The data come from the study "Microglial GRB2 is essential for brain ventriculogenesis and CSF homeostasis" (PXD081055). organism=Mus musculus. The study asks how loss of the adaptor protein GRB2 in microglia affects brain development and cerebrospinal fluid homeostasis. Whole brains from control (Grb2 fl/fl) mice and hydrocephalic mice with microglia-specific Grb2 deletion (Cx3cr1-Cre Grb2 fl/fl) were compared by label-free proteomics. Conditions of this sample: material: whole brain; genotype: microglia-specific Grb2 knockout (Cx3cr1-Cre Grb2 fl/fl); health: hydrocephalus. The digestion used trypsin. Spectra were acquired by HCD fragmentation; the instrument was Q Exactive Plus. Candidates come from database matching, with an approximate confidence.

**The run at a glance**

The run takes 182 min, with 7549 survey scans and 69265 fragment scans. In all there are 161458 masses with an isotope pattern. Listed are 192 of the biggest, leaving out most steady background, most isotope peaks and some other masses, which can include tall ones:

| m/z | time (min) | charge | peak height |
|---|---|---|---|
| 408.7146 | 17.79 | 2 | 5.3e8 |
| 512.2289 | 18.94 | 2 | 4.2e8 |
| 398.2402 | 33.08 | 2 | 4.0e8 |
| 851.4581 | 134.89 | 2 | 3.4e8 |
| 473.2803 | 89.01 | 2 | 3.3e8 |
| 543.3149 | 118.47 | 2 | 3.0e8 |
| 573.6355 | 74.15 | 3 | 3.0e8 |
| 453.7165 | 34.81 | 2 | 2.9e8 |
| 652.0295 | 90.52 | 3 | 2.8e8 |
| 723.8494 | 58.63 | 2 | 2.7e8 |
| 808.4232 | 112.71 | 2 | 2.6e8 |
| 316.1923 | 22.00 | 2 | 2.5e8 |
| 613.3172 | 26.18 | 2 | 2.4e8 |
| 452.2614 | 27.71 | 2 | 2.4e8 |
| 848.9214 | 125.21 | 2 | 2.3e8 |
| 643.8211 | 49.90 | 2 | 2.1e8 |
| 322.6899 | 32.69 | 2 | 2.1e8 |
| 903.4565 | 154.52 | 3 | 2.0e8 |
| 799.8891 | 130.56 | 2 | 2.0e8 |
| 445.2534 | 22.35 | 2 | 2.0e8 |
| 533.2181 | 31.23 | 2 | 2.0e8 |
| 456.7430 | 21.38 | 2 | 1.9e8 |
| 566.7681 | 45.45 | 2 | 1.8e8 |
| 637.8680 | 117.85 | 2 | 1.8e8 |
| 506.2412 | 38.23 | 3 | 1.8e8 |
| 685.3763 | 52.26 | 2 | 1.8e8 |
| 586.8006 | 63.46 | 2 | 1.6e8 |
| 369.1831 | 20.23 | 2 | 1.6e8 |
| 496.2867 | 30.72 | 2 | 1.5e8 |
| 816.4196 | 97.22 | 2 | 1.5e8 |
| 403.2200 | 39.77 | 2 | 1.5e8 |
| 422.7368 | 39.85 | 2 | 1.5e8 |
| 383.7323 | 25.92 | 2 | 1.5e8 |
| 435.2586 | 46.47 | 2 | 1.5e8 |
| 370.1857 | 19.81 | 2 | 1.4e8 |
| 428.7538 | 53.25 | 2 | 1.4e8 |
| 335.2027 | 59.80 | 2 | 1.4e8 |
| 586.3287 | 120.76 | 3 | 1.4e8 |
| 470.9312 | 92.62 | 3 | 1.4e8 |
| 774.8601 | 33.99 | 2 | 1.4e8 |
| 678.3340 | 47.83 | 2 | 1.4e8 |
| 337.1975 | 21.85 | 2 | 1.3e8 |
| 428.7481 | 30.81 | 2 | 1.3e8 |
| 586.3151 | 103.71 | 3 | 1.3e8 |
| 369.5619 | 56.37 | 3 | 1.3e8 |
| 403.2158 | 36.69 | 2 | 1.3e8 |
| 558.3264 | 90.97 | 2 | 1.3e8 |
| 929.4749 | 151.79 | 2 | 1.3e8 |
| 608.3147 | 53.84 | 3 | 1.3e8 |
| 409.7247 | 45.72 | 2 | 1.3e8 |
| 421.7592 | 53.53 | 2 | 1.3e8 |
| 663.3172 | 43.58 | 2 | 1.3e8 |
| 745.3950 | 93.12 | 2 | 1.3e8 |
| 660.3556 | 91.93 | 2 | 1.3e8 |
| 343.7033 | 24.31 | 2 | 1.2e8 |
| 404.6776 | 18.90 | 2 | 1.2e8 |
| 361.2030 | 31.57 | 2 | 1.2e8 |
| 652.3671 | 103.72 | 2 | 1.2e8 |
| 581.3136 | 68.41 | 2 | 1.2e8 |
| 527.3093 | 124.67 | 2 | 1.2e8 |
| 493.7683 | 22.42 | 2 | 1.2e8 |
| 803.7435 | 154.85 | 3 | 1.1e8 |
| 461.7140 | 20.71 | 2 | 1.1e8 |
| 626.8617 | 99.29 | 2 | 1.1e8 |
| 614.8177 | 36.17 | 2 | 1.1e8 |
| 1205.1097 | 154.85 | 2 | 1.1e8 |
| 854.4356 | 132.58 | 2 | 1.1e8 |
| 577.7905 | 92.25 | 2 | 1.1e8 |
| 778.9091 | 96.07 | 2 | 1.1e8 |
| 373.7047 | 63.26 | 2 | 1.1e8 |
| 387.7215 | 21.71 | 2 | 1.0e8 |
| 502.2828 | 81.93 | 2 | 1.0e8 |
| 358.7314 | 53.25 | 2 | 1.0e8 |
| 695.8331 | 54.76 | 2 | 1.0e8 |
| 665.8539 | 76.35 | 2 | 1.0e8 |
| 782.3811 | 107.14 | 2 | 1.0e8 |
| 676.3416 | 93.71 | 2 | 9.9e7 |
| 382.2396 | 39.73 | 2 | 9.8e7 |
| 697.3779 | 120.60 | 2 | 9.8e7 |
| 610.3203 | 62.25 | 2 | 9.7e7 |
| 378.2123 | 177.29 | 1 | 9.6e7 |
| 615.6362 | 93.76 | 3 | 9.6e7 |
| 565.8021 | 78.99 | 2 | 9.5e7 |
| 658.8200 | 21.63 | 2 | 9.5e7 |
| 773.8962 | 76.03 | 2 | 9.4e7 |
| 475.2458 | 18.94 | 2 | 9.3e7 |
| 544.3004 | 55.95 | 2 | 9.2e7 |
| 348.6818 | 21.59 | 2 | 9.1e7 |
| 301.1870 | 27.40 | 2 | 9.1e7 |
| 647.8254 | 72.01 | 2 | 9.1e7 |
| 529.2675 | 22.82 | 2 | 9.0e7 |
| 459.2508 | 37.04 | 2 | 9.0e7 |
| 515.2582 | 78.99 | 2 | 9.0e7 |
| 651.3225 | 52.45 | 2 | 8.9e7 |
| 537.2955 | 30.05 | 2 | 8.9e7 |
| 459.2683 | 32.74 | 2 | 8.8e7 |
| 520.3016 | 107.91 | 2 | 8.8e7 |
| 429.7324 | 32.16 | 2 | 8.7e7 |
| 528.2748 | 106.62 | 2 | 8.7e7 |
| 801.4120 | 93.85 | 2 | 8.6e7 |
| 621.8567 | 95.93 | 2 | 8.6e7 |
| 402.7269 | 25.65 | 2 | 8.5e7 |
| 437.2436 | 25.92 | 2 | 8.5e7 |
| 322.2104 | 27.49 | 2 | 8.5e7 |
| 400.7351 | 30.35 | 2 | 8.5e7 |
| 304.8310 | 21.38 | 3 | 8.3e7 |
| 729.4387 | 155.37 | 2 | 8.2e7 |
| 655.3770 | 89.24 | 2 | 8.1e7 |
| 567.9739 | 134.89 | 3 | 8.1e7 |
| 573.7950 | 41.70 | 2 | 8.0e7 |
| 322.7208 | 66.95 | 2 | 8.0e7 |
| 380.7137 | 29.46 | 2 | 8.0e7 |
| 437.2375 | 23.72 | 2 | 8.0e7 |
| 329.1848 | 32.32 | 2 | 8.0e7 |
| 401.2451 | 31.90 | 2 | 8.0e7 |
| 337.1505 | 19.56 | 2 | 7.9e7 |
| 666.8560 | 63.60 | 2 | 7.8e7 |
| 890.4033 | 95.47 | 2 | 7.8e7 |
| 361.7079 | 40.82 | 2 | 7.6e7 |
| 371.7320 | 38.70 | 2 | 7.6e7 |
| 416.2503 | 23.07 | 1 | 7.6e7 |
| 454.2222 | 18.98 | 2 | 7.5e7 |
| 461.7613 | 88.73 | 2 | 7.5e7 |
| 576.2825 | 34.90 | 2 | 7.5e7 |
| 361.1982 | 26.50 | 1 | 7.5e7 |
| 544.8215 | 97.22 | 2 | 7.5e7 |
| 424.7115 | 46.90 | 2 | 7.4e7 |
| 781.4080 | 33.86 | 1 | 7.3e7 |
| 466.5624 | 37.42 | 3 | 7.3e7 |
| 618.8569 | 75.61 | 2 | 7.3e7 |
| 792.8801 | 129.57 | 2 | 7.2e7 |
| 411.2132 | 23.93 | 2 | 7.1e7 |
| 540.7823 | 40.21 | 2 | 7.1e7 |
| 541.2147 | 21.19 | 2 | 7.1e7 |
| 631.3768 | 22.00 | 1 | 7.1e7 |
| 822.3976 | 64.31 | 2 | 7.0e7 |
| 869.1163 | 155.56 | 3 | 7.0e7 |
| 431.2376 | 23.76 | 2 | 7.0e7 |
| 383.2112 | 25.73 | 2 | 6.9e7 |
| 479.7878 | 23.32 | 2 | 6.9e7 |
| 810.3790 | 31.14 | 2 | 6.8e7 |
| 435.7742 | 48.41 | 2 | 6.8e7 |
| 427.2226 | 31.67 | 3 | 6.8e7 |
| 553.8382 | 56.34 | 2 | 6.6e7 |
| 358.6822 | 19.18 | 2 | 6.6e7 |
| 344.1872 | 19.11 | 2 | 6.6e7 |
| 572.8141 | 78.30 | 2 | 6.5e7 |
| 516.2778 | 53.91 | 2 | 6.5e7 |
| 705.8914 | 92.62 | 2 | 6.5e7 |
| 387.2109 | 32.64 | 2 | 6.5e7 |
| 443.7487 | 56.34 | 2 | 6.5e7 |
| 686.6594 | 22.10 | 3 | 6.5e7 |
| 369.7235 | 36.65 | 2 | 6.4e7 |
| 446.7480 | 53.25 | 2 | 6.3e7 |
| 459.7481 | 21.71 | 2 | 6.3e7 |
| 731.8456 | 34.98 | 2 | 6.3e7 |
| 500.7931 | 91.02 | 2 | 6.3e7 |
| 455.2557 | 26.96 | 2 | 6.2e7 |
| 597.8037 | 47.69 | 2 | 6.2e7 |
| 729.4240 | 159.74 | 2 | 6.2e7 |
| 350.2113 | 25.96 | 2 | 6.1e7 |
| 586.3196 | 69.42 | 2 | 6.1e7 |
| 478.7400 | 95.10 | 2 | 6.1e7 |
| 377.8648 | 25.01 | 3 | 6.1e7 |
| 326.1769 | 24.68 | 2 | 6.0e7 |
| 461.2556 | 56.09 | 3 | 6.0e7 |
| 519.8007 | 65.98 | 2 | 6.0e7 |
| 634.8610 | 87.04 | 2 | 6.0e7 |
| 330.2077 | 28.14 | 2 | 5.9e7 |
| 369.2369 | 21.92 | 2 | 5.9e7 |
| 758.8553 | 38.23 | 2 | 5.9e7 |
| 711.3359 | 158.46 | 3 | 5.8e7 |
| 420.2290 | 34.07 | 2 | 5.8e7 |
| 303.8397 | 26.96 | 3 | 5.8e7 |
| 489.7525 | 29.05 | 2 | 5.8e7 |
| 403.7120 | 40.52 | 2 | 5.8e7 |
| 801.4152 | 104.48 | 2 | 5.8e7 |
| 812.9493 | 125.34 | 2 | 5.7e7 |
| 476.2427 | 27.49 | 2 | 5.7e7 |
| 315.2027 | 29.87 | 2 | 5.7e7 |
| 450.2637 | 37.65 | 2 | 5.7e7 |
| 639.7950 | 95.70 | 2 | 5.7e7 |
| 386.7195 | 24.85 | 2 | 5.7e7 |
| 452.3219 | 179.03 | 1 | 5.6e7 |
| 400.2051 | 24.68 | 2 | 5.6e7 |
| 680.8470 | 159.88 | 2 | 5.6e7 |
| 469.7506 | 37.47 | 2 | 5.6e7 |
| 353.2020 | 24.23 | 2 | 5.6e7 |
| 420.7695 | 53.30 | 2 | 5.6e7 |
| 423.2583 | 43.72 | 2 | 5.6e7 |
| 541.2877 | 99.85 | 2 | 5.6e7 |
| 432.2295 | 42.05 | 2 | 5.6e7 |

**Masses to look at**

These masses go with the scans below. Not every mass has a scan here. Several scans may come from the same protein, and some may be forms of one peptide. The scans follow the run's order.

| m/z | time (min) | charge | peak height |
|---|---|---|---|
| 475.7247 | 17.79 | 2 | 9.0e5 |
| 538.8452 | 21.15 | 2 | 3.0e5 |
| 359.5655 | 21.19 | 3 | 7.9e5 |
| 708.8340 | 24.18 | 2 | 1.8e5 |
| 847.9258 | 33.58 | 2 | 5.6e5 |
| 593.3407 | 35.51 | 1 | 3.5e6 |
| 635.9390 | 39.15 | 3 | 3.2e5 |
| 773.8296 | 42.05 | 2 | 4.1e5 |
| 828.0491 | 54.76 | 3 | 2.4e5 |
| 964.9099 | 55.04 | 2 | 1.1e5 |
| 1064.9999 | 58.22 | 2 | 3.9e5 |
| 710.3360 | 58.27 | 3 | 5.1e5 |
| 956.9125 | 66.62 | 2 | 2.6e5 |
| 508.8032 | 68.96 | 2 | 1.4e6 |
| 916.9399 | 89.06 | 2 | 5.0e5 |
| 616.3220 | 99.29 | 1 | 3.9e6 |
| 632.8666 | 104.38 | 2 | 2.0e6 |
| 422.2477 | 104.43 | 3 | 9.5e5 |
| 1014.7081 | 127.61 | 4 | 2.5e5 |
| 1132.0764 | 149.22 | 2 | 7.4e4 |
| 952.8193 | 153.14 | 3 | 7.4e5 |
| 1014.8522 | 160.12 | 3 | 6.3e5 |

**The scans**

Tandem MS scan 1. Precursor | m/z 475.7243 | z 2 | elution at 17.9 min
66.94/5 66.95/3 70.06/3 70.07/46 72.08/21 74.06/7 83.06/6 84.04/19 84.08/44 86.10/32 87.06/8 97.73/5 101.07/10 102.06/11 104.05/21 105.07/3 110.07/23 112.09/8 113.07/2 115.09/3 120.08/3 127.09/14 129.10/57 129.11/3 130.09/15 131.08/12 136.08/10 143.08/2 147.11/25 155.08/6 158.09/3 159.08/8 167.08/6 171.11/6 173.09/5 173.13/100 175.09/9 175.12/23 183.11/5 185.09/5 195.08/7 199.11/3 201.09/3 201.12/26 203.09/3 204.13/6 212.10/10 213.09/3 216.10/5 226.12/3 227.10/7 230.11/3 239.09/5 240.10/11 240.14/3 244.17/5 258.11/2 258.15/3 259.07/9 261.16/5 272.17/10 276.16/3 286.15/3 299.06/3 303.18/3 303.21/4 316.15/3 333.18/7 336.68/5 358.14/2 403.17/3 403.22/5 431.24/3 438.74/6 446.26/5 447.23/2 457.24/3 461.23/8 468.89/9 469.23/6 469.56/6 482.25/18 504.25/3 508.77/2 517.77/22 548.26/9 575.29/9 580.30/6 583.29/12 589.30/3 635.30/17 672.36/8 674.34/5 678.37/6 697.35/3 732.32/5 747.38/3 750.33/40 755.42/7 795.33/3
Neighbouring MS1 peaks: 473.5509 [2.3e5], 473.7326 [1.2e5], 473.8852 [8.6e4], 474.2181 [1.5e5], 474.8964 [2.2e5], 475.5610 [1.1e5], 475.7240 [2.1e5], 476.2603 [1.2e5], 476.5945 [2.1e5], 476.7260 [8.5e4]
Best candidate: SLDSSGAGEK
Probability: 0.99
From: Bcl-2-like protein 13 (Bcl2l13, P59017)
Fragment matches:
84.04 E-H2O immonium
84.08 K-NH3 immonium
86.10 L/I immonium
102.06 E immonium
129.10 y1-H2O
130.09 y1-NH3
147.11 y1
173.13 a2
183.11 b2-H2O
201.12 b2
216.10 internal SGA
240.10 internal AGE-H2O
258.11 internal AGE
258.15 y2-H2O
276.16 y2
316.15 b3
333.18 y3
461.23 y5
548.26 y6
635.30 y7
732.32 y8-H2O
750.33 y8

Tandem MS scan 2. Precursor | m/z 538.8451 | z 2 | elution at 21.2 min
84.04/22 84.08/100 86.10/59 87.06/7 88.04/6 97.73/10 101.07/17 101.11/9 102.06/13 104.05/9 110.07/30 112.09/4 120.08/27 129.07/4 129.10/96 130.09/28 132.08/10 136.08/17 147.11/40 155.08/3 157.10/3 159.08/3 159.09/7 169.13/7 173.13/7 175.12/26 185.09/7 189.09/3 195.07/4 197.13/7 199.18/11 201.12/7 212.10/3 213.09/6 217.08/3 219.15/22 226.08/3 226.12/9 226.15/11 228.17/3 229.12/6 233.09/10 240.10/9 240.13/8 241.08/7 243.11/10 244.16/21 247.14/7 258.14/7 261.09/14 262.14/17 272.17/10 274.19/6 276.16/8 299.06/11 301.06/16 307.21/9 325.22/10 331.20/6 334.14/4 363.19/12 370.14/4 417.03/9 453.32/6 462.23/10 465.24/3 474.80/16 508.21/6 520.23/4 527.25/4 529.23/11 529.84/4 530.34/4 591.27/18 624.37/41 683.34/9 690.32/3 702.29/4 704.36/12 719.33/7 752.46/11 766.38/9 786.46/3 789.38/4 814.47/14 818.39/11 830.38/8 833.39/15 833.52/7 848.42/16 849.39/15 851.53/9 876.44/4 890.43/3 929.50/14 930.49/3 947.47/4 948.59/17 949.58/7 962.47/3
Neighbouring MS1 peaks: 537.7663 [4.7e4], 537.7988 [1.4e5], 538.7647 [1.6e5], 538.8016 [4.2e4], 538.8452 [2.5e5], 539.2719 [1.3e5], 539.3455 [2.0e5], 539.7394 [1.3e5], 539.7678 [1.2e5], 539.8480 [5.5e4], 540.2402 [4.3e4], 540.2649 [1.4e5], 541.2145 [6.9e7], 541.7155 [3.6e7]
Best candidate: KPVKPPVSPK
Probability: 0.99
From: Caskin-1 (Caskin1, Q6P9K8)
Fragment matches:
84.08 K-NH3 immonium
101.11 a1
129.10 y1-H2O
130.09 y1-NH3
147.11 y1
226.15 b2
244.16 y2
307.21 b3-H2O
325.22 b3
331.20 y3
453.32 b4
474.80 y9^2
529.84 parent-H2O^2
624.37 y6
752.46 y7
833.52 b8
851.53 y8
948.59 y9

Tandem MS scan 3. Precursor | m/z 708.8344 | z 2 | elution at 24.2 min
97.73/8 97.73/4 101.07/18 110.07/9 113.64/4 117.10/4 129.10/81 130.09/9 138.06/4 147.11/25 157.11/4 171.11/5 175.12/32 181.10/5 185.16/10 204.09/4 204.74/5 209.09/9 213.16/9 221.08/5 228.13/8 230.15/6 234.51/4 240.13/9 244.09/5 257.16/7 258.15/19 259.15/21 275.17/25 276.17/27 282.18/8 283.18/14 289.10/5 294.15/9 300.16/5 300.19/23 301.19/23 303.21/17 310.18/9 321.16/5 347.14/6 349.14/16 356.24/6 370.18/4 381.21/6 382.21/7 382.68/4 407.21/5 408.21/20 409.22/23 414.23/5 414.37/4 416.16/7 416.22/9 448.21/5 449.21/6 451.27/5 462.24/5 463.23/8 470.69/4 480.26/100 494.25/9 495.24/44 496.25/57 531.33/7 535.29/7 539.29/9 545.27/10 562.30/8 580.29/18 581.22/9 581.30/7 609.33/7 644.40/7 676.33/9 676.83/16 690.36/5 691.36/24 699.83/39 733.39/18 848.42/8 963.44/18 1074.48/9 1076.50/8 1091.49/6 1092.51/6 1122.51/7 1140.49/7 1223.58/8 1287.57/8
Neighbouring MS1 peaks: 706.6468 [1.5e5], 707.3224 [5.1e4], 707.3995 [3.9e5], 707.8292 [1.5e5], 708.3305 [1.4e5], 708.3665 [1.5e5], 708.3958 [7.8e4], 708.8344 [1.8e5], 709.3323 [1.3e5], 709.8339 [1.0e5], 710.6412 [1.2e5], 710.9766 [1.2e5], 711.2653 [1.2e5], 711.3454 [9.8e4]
Best candidate: EPVQDDSDLDRK
Probability: 0.90
From: Cytoplasmic dynein 1 intermediate chain 1 (Dync1i1, O88485)
Fragment matches:
101.07 Q immonium
129.10 y1-H2O
130.09 y1-NH3
147.11 y1
209.09 b2-H2O
303.21 y2
531.33 y4
699.83 parent-H2O^2
733.39 y6
848.42 y7
963.44 y8
1074.48 y9-NH3
1091.49 y9

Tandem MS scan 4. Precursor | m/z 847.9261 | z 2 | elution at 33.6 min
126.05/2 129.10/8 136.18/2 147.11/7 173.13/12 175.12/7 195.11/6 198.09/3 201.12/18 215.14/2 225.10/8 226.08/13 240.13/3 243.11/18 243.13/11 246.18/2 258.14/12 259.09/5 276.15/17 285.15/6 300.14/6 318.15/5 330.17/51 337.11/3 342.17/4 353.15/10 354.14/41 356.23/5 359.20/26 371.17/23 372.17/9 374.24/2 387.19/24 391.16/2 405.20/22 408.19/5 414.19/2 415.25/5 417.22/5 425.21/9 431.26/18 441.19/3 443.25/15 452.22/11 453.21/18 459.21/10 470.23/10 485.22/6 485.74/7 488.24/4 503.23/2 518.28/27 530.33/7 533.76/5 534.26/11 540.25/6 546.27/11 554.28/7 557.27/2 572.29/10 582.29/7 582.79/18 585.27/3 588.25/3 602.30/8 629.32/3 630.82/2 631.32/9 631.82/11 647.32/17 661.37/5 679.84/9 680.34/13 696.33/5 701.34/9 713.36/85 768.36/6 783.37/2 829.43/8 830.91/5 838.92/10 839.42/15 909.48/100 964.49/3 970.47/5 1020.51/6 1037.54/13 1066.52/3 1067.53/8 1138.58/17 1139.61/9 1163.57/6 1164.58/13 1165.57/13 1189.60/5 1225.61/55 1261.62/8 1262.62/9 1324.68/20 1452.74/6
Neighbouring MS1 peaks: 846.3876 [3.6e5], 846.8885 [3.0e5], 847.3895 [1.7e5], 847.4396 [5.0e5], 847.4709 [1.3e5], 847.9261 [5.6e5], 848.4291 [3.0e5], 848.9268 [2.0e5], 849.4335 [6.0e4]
Best candidate: QNQVSTQPVPQEPSR
Probability: 0.99
From: Catenin delta-2 (Ctnnd2, O35927)
Fragment matches:
175.12 y1
225.10 b2-H2O
226.08 b2-NH3
243.11 b2
342.17 y3-NH3
353.15 b3-H2O
354.14 b3-NH3
359.20 y3
371.17 b3
452.22 b4-H2O
453.21 b4-NH3
470.23 b4
488.24 y4
540.25 b5-NH3
557.27 b5
696.33 y6-NH3
713.36 y6
768.36 b7-H2O
838.92 parent-H2O^2
839.42 parent-H2O^2 13C
909.48 y8
964.49 b9-H2O
1020.51 y9-NH3
1037.54 y9
1138.58 y10
1189.60 b11-H2O
1225.61 y11
1324.68 y12
1452.74 y13

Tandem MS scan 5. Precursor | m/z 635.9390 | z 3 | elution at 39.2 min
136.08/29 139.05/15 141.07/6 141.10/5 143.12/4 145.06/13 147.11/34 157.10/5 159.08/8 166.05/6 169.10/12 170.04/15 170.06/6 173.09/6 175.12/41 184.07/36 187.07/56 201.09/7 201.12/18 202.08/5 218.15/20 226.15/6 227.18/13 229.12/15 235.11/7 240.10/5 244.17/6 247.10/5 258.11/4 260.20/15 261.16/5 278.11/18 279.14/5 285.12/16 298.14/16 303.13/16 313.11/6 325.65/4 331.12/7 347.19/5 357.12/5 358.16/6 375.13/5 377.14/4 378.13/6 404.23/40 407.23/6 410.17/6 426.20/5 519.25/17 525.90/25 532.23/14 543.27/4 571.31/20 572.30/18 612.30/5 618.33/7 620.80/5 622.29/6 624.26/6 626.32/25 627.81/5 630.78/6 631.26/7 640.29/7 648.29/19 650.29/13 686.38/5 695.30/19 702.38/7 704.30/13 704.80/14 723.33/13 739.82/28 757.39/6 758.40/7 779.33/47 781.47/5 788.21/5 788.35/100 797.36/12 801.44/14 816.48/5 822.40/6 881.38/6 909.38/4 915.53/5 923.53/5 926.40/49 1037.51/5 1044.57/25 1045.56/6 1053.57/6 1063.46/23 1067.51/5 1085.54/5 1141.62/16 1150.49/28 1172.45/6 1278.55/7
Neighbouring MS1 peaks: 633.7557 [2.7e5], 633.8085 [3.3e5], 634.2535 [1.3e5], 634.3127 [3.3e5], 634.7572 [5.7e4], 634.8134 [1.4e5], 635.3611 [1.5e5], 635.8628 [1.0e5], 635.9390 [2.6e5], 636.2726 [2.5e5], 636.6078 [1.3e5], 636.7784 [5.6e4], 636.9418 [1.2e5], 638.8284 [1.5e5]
Best candidate: GSGEPAEQSHFMEDGTAR
Probability: 0.99
From: Caskin-1 (Caskin1, Q6P9K8)
Fragment matches:
141.07 internal GT-H2O
141.10 internal PA-CO
145.06 b2
159.08 internal GT
169.10 internal PA
173.09 internal TA
175.12 y1
184.07 b3-H2O
187.07 internal GE
201.09 internal AE
202.08 b3
240.10 internal EQ-H2O
258.11 internal EQ
298.14 internal EPA
303.13 a4
313.11 b4-H2O
331.12 b4
404.23 y4
410.17 b5-H2O
426.20 internal PAEQ
519.25 y5
532.23 y9^2
630.78 y11-H2O^2
631.26 y6-NH3
648.29 y6
650.29 internal PAEQSH
695.30 y12-H2O^2
704.30 y12^2
704.80 y12^2 13C
739.82 y13^2
779.33 y7
788.35 y14^2
881.38 y16^2
909.38 y8-NH3
926.40 y8
1063.46 y9
1150.49 y10
1278.55 y11

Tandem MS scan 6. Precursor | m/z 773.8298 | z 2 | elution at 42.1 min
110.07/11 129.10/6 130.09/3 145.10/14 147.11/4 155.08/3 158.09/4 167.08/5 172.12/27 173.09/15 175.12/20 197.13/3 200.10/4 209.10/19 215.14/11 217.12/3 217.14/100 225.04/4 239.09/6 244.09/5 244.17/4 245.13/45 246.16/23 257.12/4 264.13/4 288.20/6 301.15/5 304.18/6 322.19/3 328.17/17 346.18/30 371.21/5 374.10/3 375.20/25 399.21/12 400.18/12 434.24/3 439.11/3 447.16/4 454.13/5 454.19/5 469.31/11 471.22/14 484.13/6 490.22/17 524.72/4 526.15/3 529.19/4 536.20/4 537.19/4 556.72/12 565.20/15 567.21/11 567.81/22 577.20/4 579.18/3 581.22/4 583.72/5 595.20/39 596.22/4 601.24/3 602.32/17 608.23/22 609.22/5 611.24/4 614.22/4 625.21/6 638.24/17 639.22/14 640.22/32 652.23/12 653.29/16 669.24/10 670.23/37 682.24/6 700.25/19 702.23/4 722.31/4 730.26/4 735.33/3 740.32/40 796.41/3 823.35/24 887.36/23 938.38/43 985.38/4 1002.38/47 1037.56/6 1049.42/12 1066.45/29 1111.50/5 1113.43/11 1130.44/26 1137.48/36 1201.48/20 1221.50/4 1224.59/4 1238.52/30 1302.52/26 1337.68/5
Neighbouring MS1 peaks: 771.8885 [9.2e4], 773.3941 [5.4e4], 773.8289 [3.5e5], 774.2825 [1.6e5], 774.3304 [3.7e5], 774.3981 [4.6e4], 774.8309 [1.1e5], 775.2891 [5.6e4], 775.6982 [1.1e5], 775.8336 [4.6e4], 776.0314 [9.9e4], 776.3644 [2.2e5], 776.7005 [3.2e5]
Best candidate: MLTAQDM(ox)SYDEAR
Probability: 0.99
From: Spectrin beta chain, non-erythrocytic 1 (Sptbn1, Q62261)
Fragment matches:
158.09 y1-NH3
175.12 y1
217.14 a2
245.13 b2
246.16 y2
301.15 internal TAQ
328.17 b3-H2O
346.18 b3
375.20 y3
399.21 b4-H2O
490.22 y4
556.72 y9-H2O^2
601.24 y10^2
653.29 y5
722.31 y6-H2O
740.32 y6
887.36 y7
938.38 y8-CH4SO
1002.38 y8
1130.44 y9
1137.48 y10-CH4SO
1201.48 y10
1238.52 y11-CH4SO
1302.52 y11
Further peaks fit a co-eluting peptide: HALLEADVAAHQDR (2+), giving b2 209.10, b3 322.19, y7 796.41, y11 1224.59, y12 1337.68

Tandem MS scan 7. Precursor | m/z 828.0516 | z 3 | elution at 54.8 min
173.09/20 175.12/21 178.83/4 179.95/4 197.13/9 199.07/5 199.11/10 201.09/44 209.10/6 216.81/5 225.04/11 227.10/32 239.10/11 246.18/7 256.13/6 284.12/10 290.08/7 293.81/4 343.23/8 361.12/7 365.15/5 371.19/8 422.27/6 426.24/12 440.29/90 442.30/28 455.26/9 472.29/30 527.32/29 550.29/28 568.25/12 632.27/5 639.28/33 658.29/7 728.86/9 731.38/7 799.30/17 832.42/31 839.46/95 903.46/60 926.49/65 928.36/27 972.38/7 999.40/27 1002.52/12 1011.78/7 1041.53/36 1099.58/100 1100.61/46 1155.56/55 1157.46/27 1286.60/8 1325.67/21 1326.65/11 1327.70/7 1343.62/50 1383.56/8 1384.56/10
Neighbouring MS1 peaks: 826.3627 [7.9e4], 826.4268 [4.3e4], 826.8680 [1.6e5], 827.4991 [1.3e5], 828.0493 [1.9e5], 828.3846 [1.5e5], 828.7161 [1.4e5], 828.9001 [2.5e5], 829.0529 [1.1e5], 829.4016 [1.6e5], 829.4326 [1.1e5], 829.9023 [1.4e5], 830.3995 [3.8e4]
Best candidate: AHSSGGAAC(cam)EATGPEPVATC(cam)EPVVK
Probability: 0.99
From: 2',5'-phosphodiesterase 12 (Pde12, Q3TIU4)
Fragment matches:
209.10 b2
246.18 y2
256.13 internal TGP
284.12 internal GPE
361.12 internal AC(cam)E
365.15 b4-H2O
442.30 y4
550.29 y10^2
568.25 b7
639.28 b8
658.29 internal PVATC(cam)E
731.38 y6
799.30 b9
832.42 y7
903.46 y8
928.36 b10
999.40 b11
1002.52 y9
1099.58 y10
1157.46 b13
1325.67 y12
1383.56 b15
1384.56 b15 13C
Further peaks fit a co-eluting peptide: AELGMNDSPSQSPPVK (2+), giving b2 201.09, y3 343.23, b4 371.19, y4 440.29, y5 527.32, y8 839.46, y9 926.49, y10 1041.53, y11 1155.56, y12 1286.60, y13 1343.62

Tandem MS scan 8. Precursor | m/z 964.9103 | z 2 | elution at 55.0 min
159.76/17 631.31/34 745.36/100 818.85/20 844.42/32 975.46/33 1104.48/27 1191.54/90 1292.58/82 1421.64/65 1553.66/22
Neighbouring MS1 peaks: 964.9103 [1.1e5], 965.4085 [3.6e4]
Best candidate: MAGTM(ox)ETSEMVNGAAEQR
Probability: 0.55
Close rivals: M(ox)AGTMETSEMVNGAAEQR, 0.35
The doubt is over which residue is modified.
From: Spectrin beta chain, non-erythrocytic 1 (Sptbn1, Q62261)
Fragment matches, assuming the first:
631.31 y6
745.36 y7
844.42 y8
975.46 y9
1191.54 y11
1292.58 y12
1421.64 y13

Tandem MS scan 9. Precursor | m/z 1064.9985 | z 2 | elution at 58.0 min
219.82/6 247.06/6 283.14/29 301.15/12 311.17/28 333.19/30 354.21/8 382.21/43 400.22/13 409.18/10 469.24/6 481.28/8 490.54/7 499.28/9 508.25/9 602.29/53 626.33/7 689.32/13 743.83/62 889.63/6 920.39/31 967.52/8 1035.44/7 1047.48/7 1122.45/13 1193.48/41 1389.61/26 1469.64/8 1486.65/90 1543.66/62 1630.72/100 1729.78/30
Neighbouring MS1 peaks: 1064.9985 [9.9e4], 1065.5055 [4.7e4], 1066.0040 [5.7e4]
Best candidate: AAASVVSGPPVASDC(cam)ASPGDSAR
Probability: 0.99
From: Caskin-1 (Caskin1, Q6P9K8)
Fragment matches:
283.14 b4-H2O
301.15 b4
333.19 y3
382.21 b5-H2O
400.22 b5
481.28 b6-H2O
499.28 b6
602.29 y6
689.32 y7
743.83 y15^2
920.39 y9
1122.45 y11
1193.48 y12
1389.61 y14
1469.64 y15-NH3
1486.65 y15
1630.72 y17
1729.78 y18

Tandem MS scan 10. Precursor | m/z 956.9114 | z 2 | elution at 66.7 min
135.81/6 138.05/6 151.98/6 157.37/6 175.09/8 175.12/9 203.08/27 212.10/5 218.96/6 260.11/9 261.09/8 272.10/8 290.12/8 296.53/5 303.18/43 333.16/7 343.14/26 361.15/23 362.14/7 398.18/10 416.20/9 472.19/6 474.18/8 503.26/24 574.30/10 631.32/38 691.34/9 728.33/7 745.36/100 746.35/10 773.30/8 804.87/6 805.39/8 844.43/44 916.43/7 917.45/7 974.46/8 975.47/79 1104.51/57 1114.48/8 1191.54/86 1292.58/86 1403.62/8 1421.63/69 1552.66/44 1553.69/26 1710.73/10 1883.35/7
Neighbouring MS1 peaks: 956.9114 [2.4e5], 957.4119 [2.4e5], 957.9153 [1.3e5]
Best candidate: MAGTMETSEMVNGAAEQR
Probability: 0.99
From: Spectrin beta chain, non-erythrocytic 1 (Sptbn1, Q62261)
Fragment matches:
175.09 a2
175.12 y1
203.08 b2
260.11 b3
261.09 internal ME
272.10 internal GTM-H2O
290.12 internal GTM
303.18 y2
333.16 a4
343.14 b4-H2O
361.15 b4
362.14 internal TME
474.18 b5-H2O
503.26 y4
574.30 y5
631.32 y6
728.33 y7-NH3
745.36 y7
844.43 y8
975.47 y9
1104.51 y10
1191.54 y11
1292.58 y12
1403.62 y13-H2O
1421.63 y13
1552.66 y14
1710.73 y16

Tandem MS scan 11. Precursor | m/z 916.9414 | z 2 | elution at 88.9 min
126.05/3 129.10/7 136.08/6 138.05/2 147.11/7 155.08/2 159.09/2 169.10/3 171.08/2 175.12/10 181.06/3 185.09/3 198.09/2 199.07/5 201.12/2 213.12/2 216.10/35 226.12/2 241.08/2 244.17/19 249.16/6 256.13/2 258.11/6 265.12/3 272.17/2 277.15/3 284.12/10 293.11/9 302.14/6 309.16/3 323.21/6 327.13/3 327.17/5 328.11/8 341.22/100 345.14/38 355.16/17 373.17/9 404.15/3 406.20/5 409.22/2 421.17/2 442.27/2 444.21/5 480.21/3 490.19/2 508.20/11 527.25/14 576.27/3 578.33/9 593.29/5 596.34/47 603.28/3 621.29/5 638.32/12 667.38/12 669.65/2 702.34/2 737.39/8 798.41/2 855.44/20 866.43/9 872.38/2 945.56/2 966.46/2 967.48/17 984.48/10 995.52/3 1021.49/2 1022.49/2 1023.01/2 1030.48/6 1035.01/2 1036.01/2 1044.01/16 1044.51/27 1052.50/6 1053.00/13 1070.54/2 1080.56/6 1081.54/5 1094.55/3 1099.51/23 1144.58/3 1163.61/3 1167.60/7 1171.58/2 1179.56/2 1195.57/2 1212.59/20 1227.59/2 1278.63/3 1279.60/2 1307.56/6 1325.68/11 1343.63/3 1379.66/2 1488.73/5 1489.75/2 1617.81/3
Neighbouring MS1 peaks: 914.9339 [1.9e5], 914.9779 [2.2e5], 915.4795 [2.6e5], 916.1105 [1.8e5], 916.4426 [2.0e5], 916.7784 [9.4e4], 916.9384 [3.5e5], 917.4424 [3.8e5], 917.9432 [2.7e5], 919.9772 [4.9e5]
Best candidate: SQEYLLDEGMAPGTPPK
Probability: 0.99
From: Caskin-1 (Caskin1, Q6P9K8)
Fragment matches:
129.10 y1-H2O
136.08 Y immonium
147.11 y1
155.08 internal PG
169.10 internal AP
198.09 b2-H2O
199.07 b2-NH3
216.10 b2
226.12 internal APG
244.17 y2
249.16 internal YL-CO
256.13 internal PGT
258.11 internal QE
265.12 internal EY-CO
277.15 internal YL
293.11 internal EY
323.21 y3-H2O
327.13 b3-H2O
327.17 internal APGT
328.11 b3-NH3
341.22 y3
345.14 b3
406.20 internal EYL
421.17 internal QEY
442.27 y4
480.21 a4
490.19 b4-H2O
508.20 b4
578.33 y6-H2O
593.29 a5
596.34 y6
603.28 b5-H2O
621.29 b5
667.38 y7
798.41 y8
855.44 y9
966.46 y10-H2O
984.48 y10
1099.51 y11
1195.57 y12-NH3
1212.59 y12
1325.68 y13
1488.73 y14

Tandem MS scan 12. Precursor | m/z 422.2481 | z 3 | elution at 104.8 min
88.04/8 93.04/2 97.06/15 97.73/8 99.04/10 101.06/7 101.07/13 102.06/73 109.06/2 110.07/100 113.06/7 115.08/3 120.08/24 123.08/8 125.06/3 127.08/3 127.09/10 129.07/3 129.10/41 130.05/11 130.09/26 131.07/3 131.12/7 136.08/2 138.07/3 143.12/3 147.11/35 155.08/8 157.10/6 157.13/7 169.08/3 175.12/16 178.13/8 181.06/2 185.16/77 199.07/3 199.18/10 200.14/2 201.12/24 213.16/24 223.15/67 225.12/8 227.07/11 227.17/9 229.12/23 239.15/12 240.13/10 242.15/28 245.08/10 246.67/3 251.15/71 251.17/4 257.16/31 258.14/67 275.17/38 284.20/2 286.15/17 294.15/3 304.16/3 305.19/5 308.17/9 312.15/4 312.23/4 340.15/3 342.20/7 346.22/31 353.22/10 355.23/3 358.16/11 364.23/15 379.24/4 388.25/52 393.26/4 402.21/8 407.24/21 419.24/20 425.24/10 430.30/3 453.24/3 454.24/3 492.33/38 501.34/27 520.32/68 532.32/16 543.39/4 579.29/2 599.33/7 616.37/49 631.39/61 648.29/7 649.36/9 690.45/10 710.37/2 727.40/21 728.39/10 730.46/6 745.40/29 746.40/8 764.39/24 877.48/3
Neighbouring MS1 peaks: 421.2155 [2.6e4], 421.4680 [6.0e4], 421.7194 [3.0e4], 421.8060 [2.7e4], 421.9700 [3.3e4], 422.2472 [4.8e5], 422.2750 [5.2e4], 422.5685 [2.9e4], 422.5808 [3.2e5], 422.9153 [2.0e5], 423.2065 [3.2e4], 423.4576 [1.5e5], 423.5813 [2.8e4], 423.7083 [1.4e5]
Best candidate: HLLGVEDLLQK
Probability: 0.99
From: Spectrin beta chain, non-erythrocytic 1 (Sptbn1, Q62261)
Fragment matches:
88.04 D immonium
101.07 Q immonium
102.06 E immonium
110.07 H immonium
129.10 y1-H2O
130.09 y1-NH3
147.11 y1
157.10 internal GV
199.18 internal LL-CO
201.12 internal VE-CO
223.15 a2
227.07 internal ED-H2O
227.17 internal LL
229.12 internal VE
242.15 internal LQ
245.08 internal ED
251.15 b2
251.17 y4^2
257.16 y2-H2O
258.14 y2-NH3
275.17 y2
284.20 internal LLG
340.15 internal EDL-H2O
342.20 internal DLL
346.22 b3-H2O
355.23 internal LLQ
358.16 internal EDL
364.23 b3
388.25 y3
492.33 a5
501.34 y4
520.32 b5
599.33 y5-NH3
616.37 y5
649.36 b6
727.40 y6-H2O
745.40 y6
764.39 b7
877.48 b8

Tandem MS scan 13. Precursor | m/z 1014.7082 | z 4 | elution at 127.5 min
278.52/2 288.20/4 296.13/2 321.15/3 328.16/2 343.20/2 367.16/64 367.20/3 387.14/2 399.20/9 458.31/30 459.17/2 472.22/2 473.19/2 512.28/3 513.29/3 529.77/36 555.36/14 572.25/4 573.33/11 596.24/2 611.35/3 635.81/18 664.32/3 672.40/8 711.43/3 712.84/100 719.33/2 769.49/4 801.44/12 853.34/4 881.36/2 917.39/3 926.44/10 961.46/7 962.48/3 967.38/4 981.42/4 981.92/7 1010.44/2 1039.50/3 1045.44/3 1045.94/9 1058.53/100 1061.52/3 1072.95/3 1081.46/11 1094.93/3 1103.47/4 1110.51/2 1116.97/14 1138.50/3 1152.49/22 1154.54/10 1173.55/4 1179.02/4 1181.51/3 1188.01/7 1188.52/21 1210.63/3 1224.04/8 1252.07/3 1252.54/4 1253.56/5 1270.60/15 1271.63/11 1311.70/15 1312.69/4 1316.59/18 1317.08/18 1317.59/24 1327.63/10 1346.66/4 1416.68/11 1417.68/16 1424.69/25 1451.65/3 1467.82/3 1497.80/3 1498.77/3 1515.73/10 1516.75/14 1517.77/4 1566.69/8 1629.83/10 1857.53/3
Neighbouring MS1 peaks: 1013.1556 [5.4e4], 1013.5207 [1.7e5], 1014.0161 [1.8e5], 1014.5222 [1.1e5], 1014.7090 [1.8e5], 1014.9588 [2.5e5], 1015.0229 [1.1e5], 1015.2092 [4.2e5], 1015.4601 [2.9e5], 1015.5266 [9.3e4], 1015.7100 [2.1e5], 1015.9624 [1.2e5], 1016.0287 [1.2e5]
Best candidate: VDIDEFDENKFVDEHEEAAAAAGEPGPDPC(cam)EVDGLLR
Probability: 0.99
From: Actin-related protein 2/3 complex subunit 5-like protein (Arpc5l, Q9D898)
Fragment matches:
288.20 y2
367.16 internal PGPD
387.14 internal PC(cam)E
458.31 y4
473.19 internal DIDE
529.77 y9^2
572.25 b5
573.33 y5
635.81 y11^2
664.32 y12^2
672.40 y6
712.84 y13^2
719.33 b6
801.44 y7
961.46 y8
981.42 b16^2
981.92 b16^2 13C
1010.44 parent-NH3^4
1045.94 b17^2
1058.53 y9
1072.95 b18-NH3^2
1081.46 b18^2
1116.97 b19^2
1152.49 b20^2
1173.55 y10
1179.02 b21-H2O^2
1188.01 b21^2
1188.52 b10-NH3
1253.56 y11-NH3
1270.60 y11
1327.63 y12
1424.69 y13
1451.65 b12
1566.69 b13
Further peaks fit a co-eluting peptide: GAQAAIVVYDITNTDTFAR (2+), giving b4 328.16, b5 399.20, b6 512.28, b7 611.35

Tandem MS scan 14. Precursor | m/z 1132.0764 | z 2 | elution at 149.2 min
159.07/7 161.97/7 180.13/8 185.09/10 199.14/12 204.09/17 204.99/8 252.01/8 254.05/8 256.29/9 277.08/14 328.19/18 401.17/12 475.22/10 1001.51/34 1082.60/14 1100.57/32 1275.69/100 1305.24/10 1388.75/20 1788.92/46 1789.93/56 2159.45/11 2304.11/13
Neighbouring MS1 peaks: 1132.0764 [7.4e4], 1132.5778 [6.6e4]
Best candidate: VVEM(ox)PSTDLPLGTTFWLGQR
Probability: 0.90
From: Protein kinase C-binding protein NELL2 (Nell2, Q61220)
Fragment matches:
185.09 internal PS
199.14 b2
277.08 internal EM(ox)
328.19 b3
401.17 internal PSTD
475.22 b4
1275.69 y11
1388.75 y12
1788.92 y16
1789.93 y16 13C

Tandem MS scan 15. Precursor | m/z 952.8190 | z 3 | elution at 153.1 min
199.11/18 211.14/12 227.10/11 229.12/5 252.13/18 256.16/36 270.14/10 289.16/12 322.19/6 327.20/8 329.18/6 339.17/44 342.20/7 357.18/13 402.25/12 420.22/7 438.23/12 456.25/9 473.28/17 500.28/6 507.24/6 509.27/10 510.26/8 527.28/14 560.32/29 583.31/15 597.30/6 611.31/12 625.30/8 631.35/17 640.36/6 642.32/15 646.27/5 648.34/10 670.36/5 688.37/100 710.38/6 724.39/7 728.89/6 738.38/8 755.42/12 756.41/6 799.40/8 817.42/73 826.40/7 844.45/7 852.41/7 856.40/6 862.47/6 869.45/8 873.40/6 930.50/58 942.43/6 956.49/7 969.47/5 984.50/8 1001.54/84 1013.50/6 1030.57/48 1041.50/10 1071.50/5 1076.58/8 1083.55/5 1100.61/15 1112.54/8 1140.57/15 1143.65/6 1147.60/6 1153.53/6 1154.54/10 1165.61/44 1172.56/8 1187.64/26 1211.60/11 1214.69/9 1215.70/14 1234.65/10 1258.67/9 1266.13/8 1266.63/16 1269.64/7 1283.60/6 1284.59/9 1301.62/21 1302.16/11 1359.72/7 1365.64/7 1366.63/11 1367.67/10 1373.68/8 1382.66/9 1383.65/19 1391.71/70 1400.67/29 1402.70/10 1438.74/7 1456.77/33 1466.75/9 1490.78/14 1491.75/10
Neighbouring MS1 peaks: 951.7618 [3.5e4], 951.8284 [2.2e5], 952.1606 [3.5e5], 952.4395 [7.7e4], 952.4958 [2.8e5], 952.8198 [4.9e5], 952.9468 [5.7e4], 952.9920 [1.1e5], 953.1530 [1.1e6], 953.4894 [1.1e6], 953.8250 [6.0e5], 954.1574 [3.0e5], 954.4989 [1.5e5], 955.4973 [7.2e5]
Best candidate: LDLWNLNSDTEVPTASVAIEGASALNR
Probability: 0.99
From: Cytoplasmic dynein 1 intermediate chain 1 (Dync1i1, O88485)
Fragment matches:
199.11 internal PT
229.12 b2
252.13 internal PTA-H2O
270.14 internal PTA
289.16 y2
329.18 internal ASVA
342.20 b3
357.18 internal PTAS
402.25 y3
473.28 y4
527.28 internal PTASVA
560.32 y5
625.30 b5-NH3
631.35 y6
642.32 b5
688.37 y7
728.89 y15^2
738.38 b6-NH3
799.40 y8-H2O
817.42 y8
869.45 b7
930.50 y9
956.49 b8
1001.54 y10
1071.50 b9
1100.61 y11
1154.54 b10-H2O
1172.56 b10
1187.64 y12
1258.67 y13
1283.60 b11-H2O
1359.72 y14
1382.66 b12-H2O
1383.65 b12-NH3
1400.67 b12
1456.77 y15

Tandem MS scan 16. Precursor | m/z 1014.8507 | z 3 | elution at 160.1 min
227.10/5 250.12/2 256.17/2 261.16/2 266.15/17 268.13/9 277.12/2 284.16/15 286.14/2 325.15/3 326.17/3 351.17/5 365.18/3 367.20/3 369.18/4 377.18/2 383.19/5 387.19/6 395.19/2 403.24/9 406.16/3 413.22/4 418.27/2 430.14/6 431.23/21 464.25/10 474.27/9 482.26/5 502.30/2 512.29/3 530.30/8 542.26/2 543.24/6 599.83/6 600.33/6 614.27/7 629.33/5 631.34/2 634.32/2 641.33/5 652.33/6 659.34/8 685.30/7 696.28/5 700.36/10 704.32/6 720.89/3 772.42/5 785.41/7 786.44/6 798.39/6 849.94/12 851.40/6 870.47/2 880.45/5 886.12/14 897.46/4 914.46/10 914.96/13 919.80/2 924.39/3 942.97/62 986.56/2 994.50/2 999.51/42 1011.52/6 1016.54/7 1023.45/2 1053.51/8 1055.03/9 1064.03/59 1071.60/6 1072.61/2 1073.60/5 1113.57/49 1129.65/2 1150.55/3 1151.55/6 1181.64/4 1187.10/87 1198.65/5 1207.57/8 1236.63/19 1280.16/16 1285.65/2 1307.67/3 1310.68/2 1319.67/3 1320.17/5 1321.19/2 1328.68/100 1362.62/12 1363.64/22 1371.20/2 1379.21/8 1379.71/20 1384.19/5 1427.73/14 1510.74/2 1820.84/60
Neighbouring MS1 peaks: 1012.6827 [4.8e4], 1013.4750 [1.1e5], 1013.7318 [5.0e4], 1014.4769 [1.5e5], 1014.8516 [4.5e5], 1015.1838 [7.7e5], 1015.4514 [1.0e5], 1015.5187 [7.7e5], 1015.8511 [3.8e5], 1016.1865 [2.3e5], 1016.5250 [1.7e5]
Best candidate: TSPTPSVFVELGEEELEAVTARPEAVER
Probability: 0.99
From: Bcl-2-like protein 13 (Bcl2l13, P59017)
Fragment matches:
227.10 internal PE
266.15 internal PSV-H2O
268.13 b3-H2O
284.16 internal PSV
286.14 b3
369.18 b4-H2O
383.19 internal SPTP
387.19 b4
431.23 internal PSVF
464.25 y8^2
474.27 y4
482.26 internal PTPSV
530.30 internal PSVFV
599.83 y11^2
600.33 y11^2 13C
629.33 internal PTPSVF
652.33 b7-H2O
659.34 internal PSVFVE
700.36 y6
720.89 y13^2
785.41 y14^2
849.94 y15^2
914.46 y16^2
914.96 y16^2 13C
942.97 y17^2
999.51 y18^2
1011.52 y9-NH3
1055.03 y19-H2O^2
1064.03 y19^2
1113.57 y20^2
1181.64 y11-NH3
1187.10 y21^2
1198.65 y11
1236.63 y22^2
1280.16 y23^2
1310.68 y12-NH3
1319.67 y24-H2O^2
1320.17 y24-NH3^2
1328.68 y24^2
1379.21 y25^2
1379.71 y25^2 13C
1427.73 y26^2

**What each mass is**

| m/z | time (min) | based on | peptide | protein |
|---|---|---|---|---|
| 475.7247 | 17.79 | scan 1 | SLDSSGAGEK | Bcl2l13 |
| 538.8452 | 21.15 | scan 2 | KPVKPPVSPK | Caskin1 |
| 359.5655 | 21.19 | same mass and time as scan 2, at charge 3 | KPVKPPVSPK | Caskin1 |
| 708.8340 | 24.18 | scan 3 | EPVQDDSDLDRK | Dync1i1 |
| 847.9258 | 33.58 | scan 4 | QNQVSTQPVPQEPSR | Ctnnd2 |
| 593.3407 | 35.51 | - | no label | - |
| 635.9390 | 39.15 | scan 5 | GSGEPAEQSHFMEDGTAR | Caskin1 |
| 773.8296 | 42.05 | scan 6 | MLTAQDM(ox)SYDEAR | Sptbn1 |
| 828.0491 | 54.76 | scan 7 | AHSSGGAAC(cam)EATGPEPVATC(cam)EPVVK | Pde12 |
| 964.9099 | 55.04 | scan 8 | MAGTM(ox)ETSEMVNGAAEQR (site uncertain) | Sptbn1 |
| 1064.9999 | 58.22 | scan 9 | AAASVVSGPPVASDC(cam)ASPGDSAR | Caskin1 |
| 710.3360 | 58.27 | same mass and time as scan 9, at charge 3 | AAASVVSGPPVASDC(cam)ASPGDSAR | Caskin1 |
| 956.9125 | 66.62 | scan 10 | MAGTMETSEMVNGAAEQR | Sptbn1 |
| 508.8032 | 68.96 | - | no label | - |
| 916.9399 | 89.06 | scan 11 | SQEYLLDEGMAPGTPPK | Caskin1 |
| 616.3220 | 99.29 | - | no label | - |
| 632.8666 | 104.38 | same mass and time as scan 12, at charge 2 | HLLGVEDLLQK | Sptbn1 |
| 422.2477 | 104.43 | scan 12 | HLLGVEDLLQK | Sptbn1 |
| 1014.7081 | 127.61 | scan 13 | VDIDEFDENKFVDEHEEAAAAAGEPGPDPC(cam)EVDGLLR | Arpc5l |
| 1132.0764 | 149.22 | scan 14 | VVEM(ox)PSTDLPLGTTFWLGQR | Nell2 |
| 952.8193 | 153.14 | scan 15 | LDLWNLNSDTEVPTASVAIEGASALNR | Dync1i1 |
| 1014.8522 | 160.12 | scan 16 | TSPTPSVFVELGEEELEAVTARPEAVER | Bcl2l13 |

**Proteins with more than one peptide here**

- Scans 1 and 16: 2 peptides of Bcl-2-like protein 13 (Bcl2l13, P59017). These scans cover residues 285-294 and 342-369 of its 434 residues.
- Scans 2, 5, 9 and 11: 4 peptides of Caskin-1 (Caskin1, Q6P9K8). These scans cover residues 728-744, 1082-1099, 1222-1231 and 1347-1369 of its 1431 residues.
- Scans 3 and 15: 2 peptides of Cytoplasmic dynein 1 intermediate chain 1 (Dync1i1, O88485). These scans cover residues 44-55 and 540-566 of its 628 residues.
- Scans 6, 8, 10 and 12: 3 peptides of Spectrin beta chain, non-erythrocytic 1 (Sptbn1, Q62261). These scans cover residues 559-569, 1295-1307 and 2140-2157 of its 2363 residues.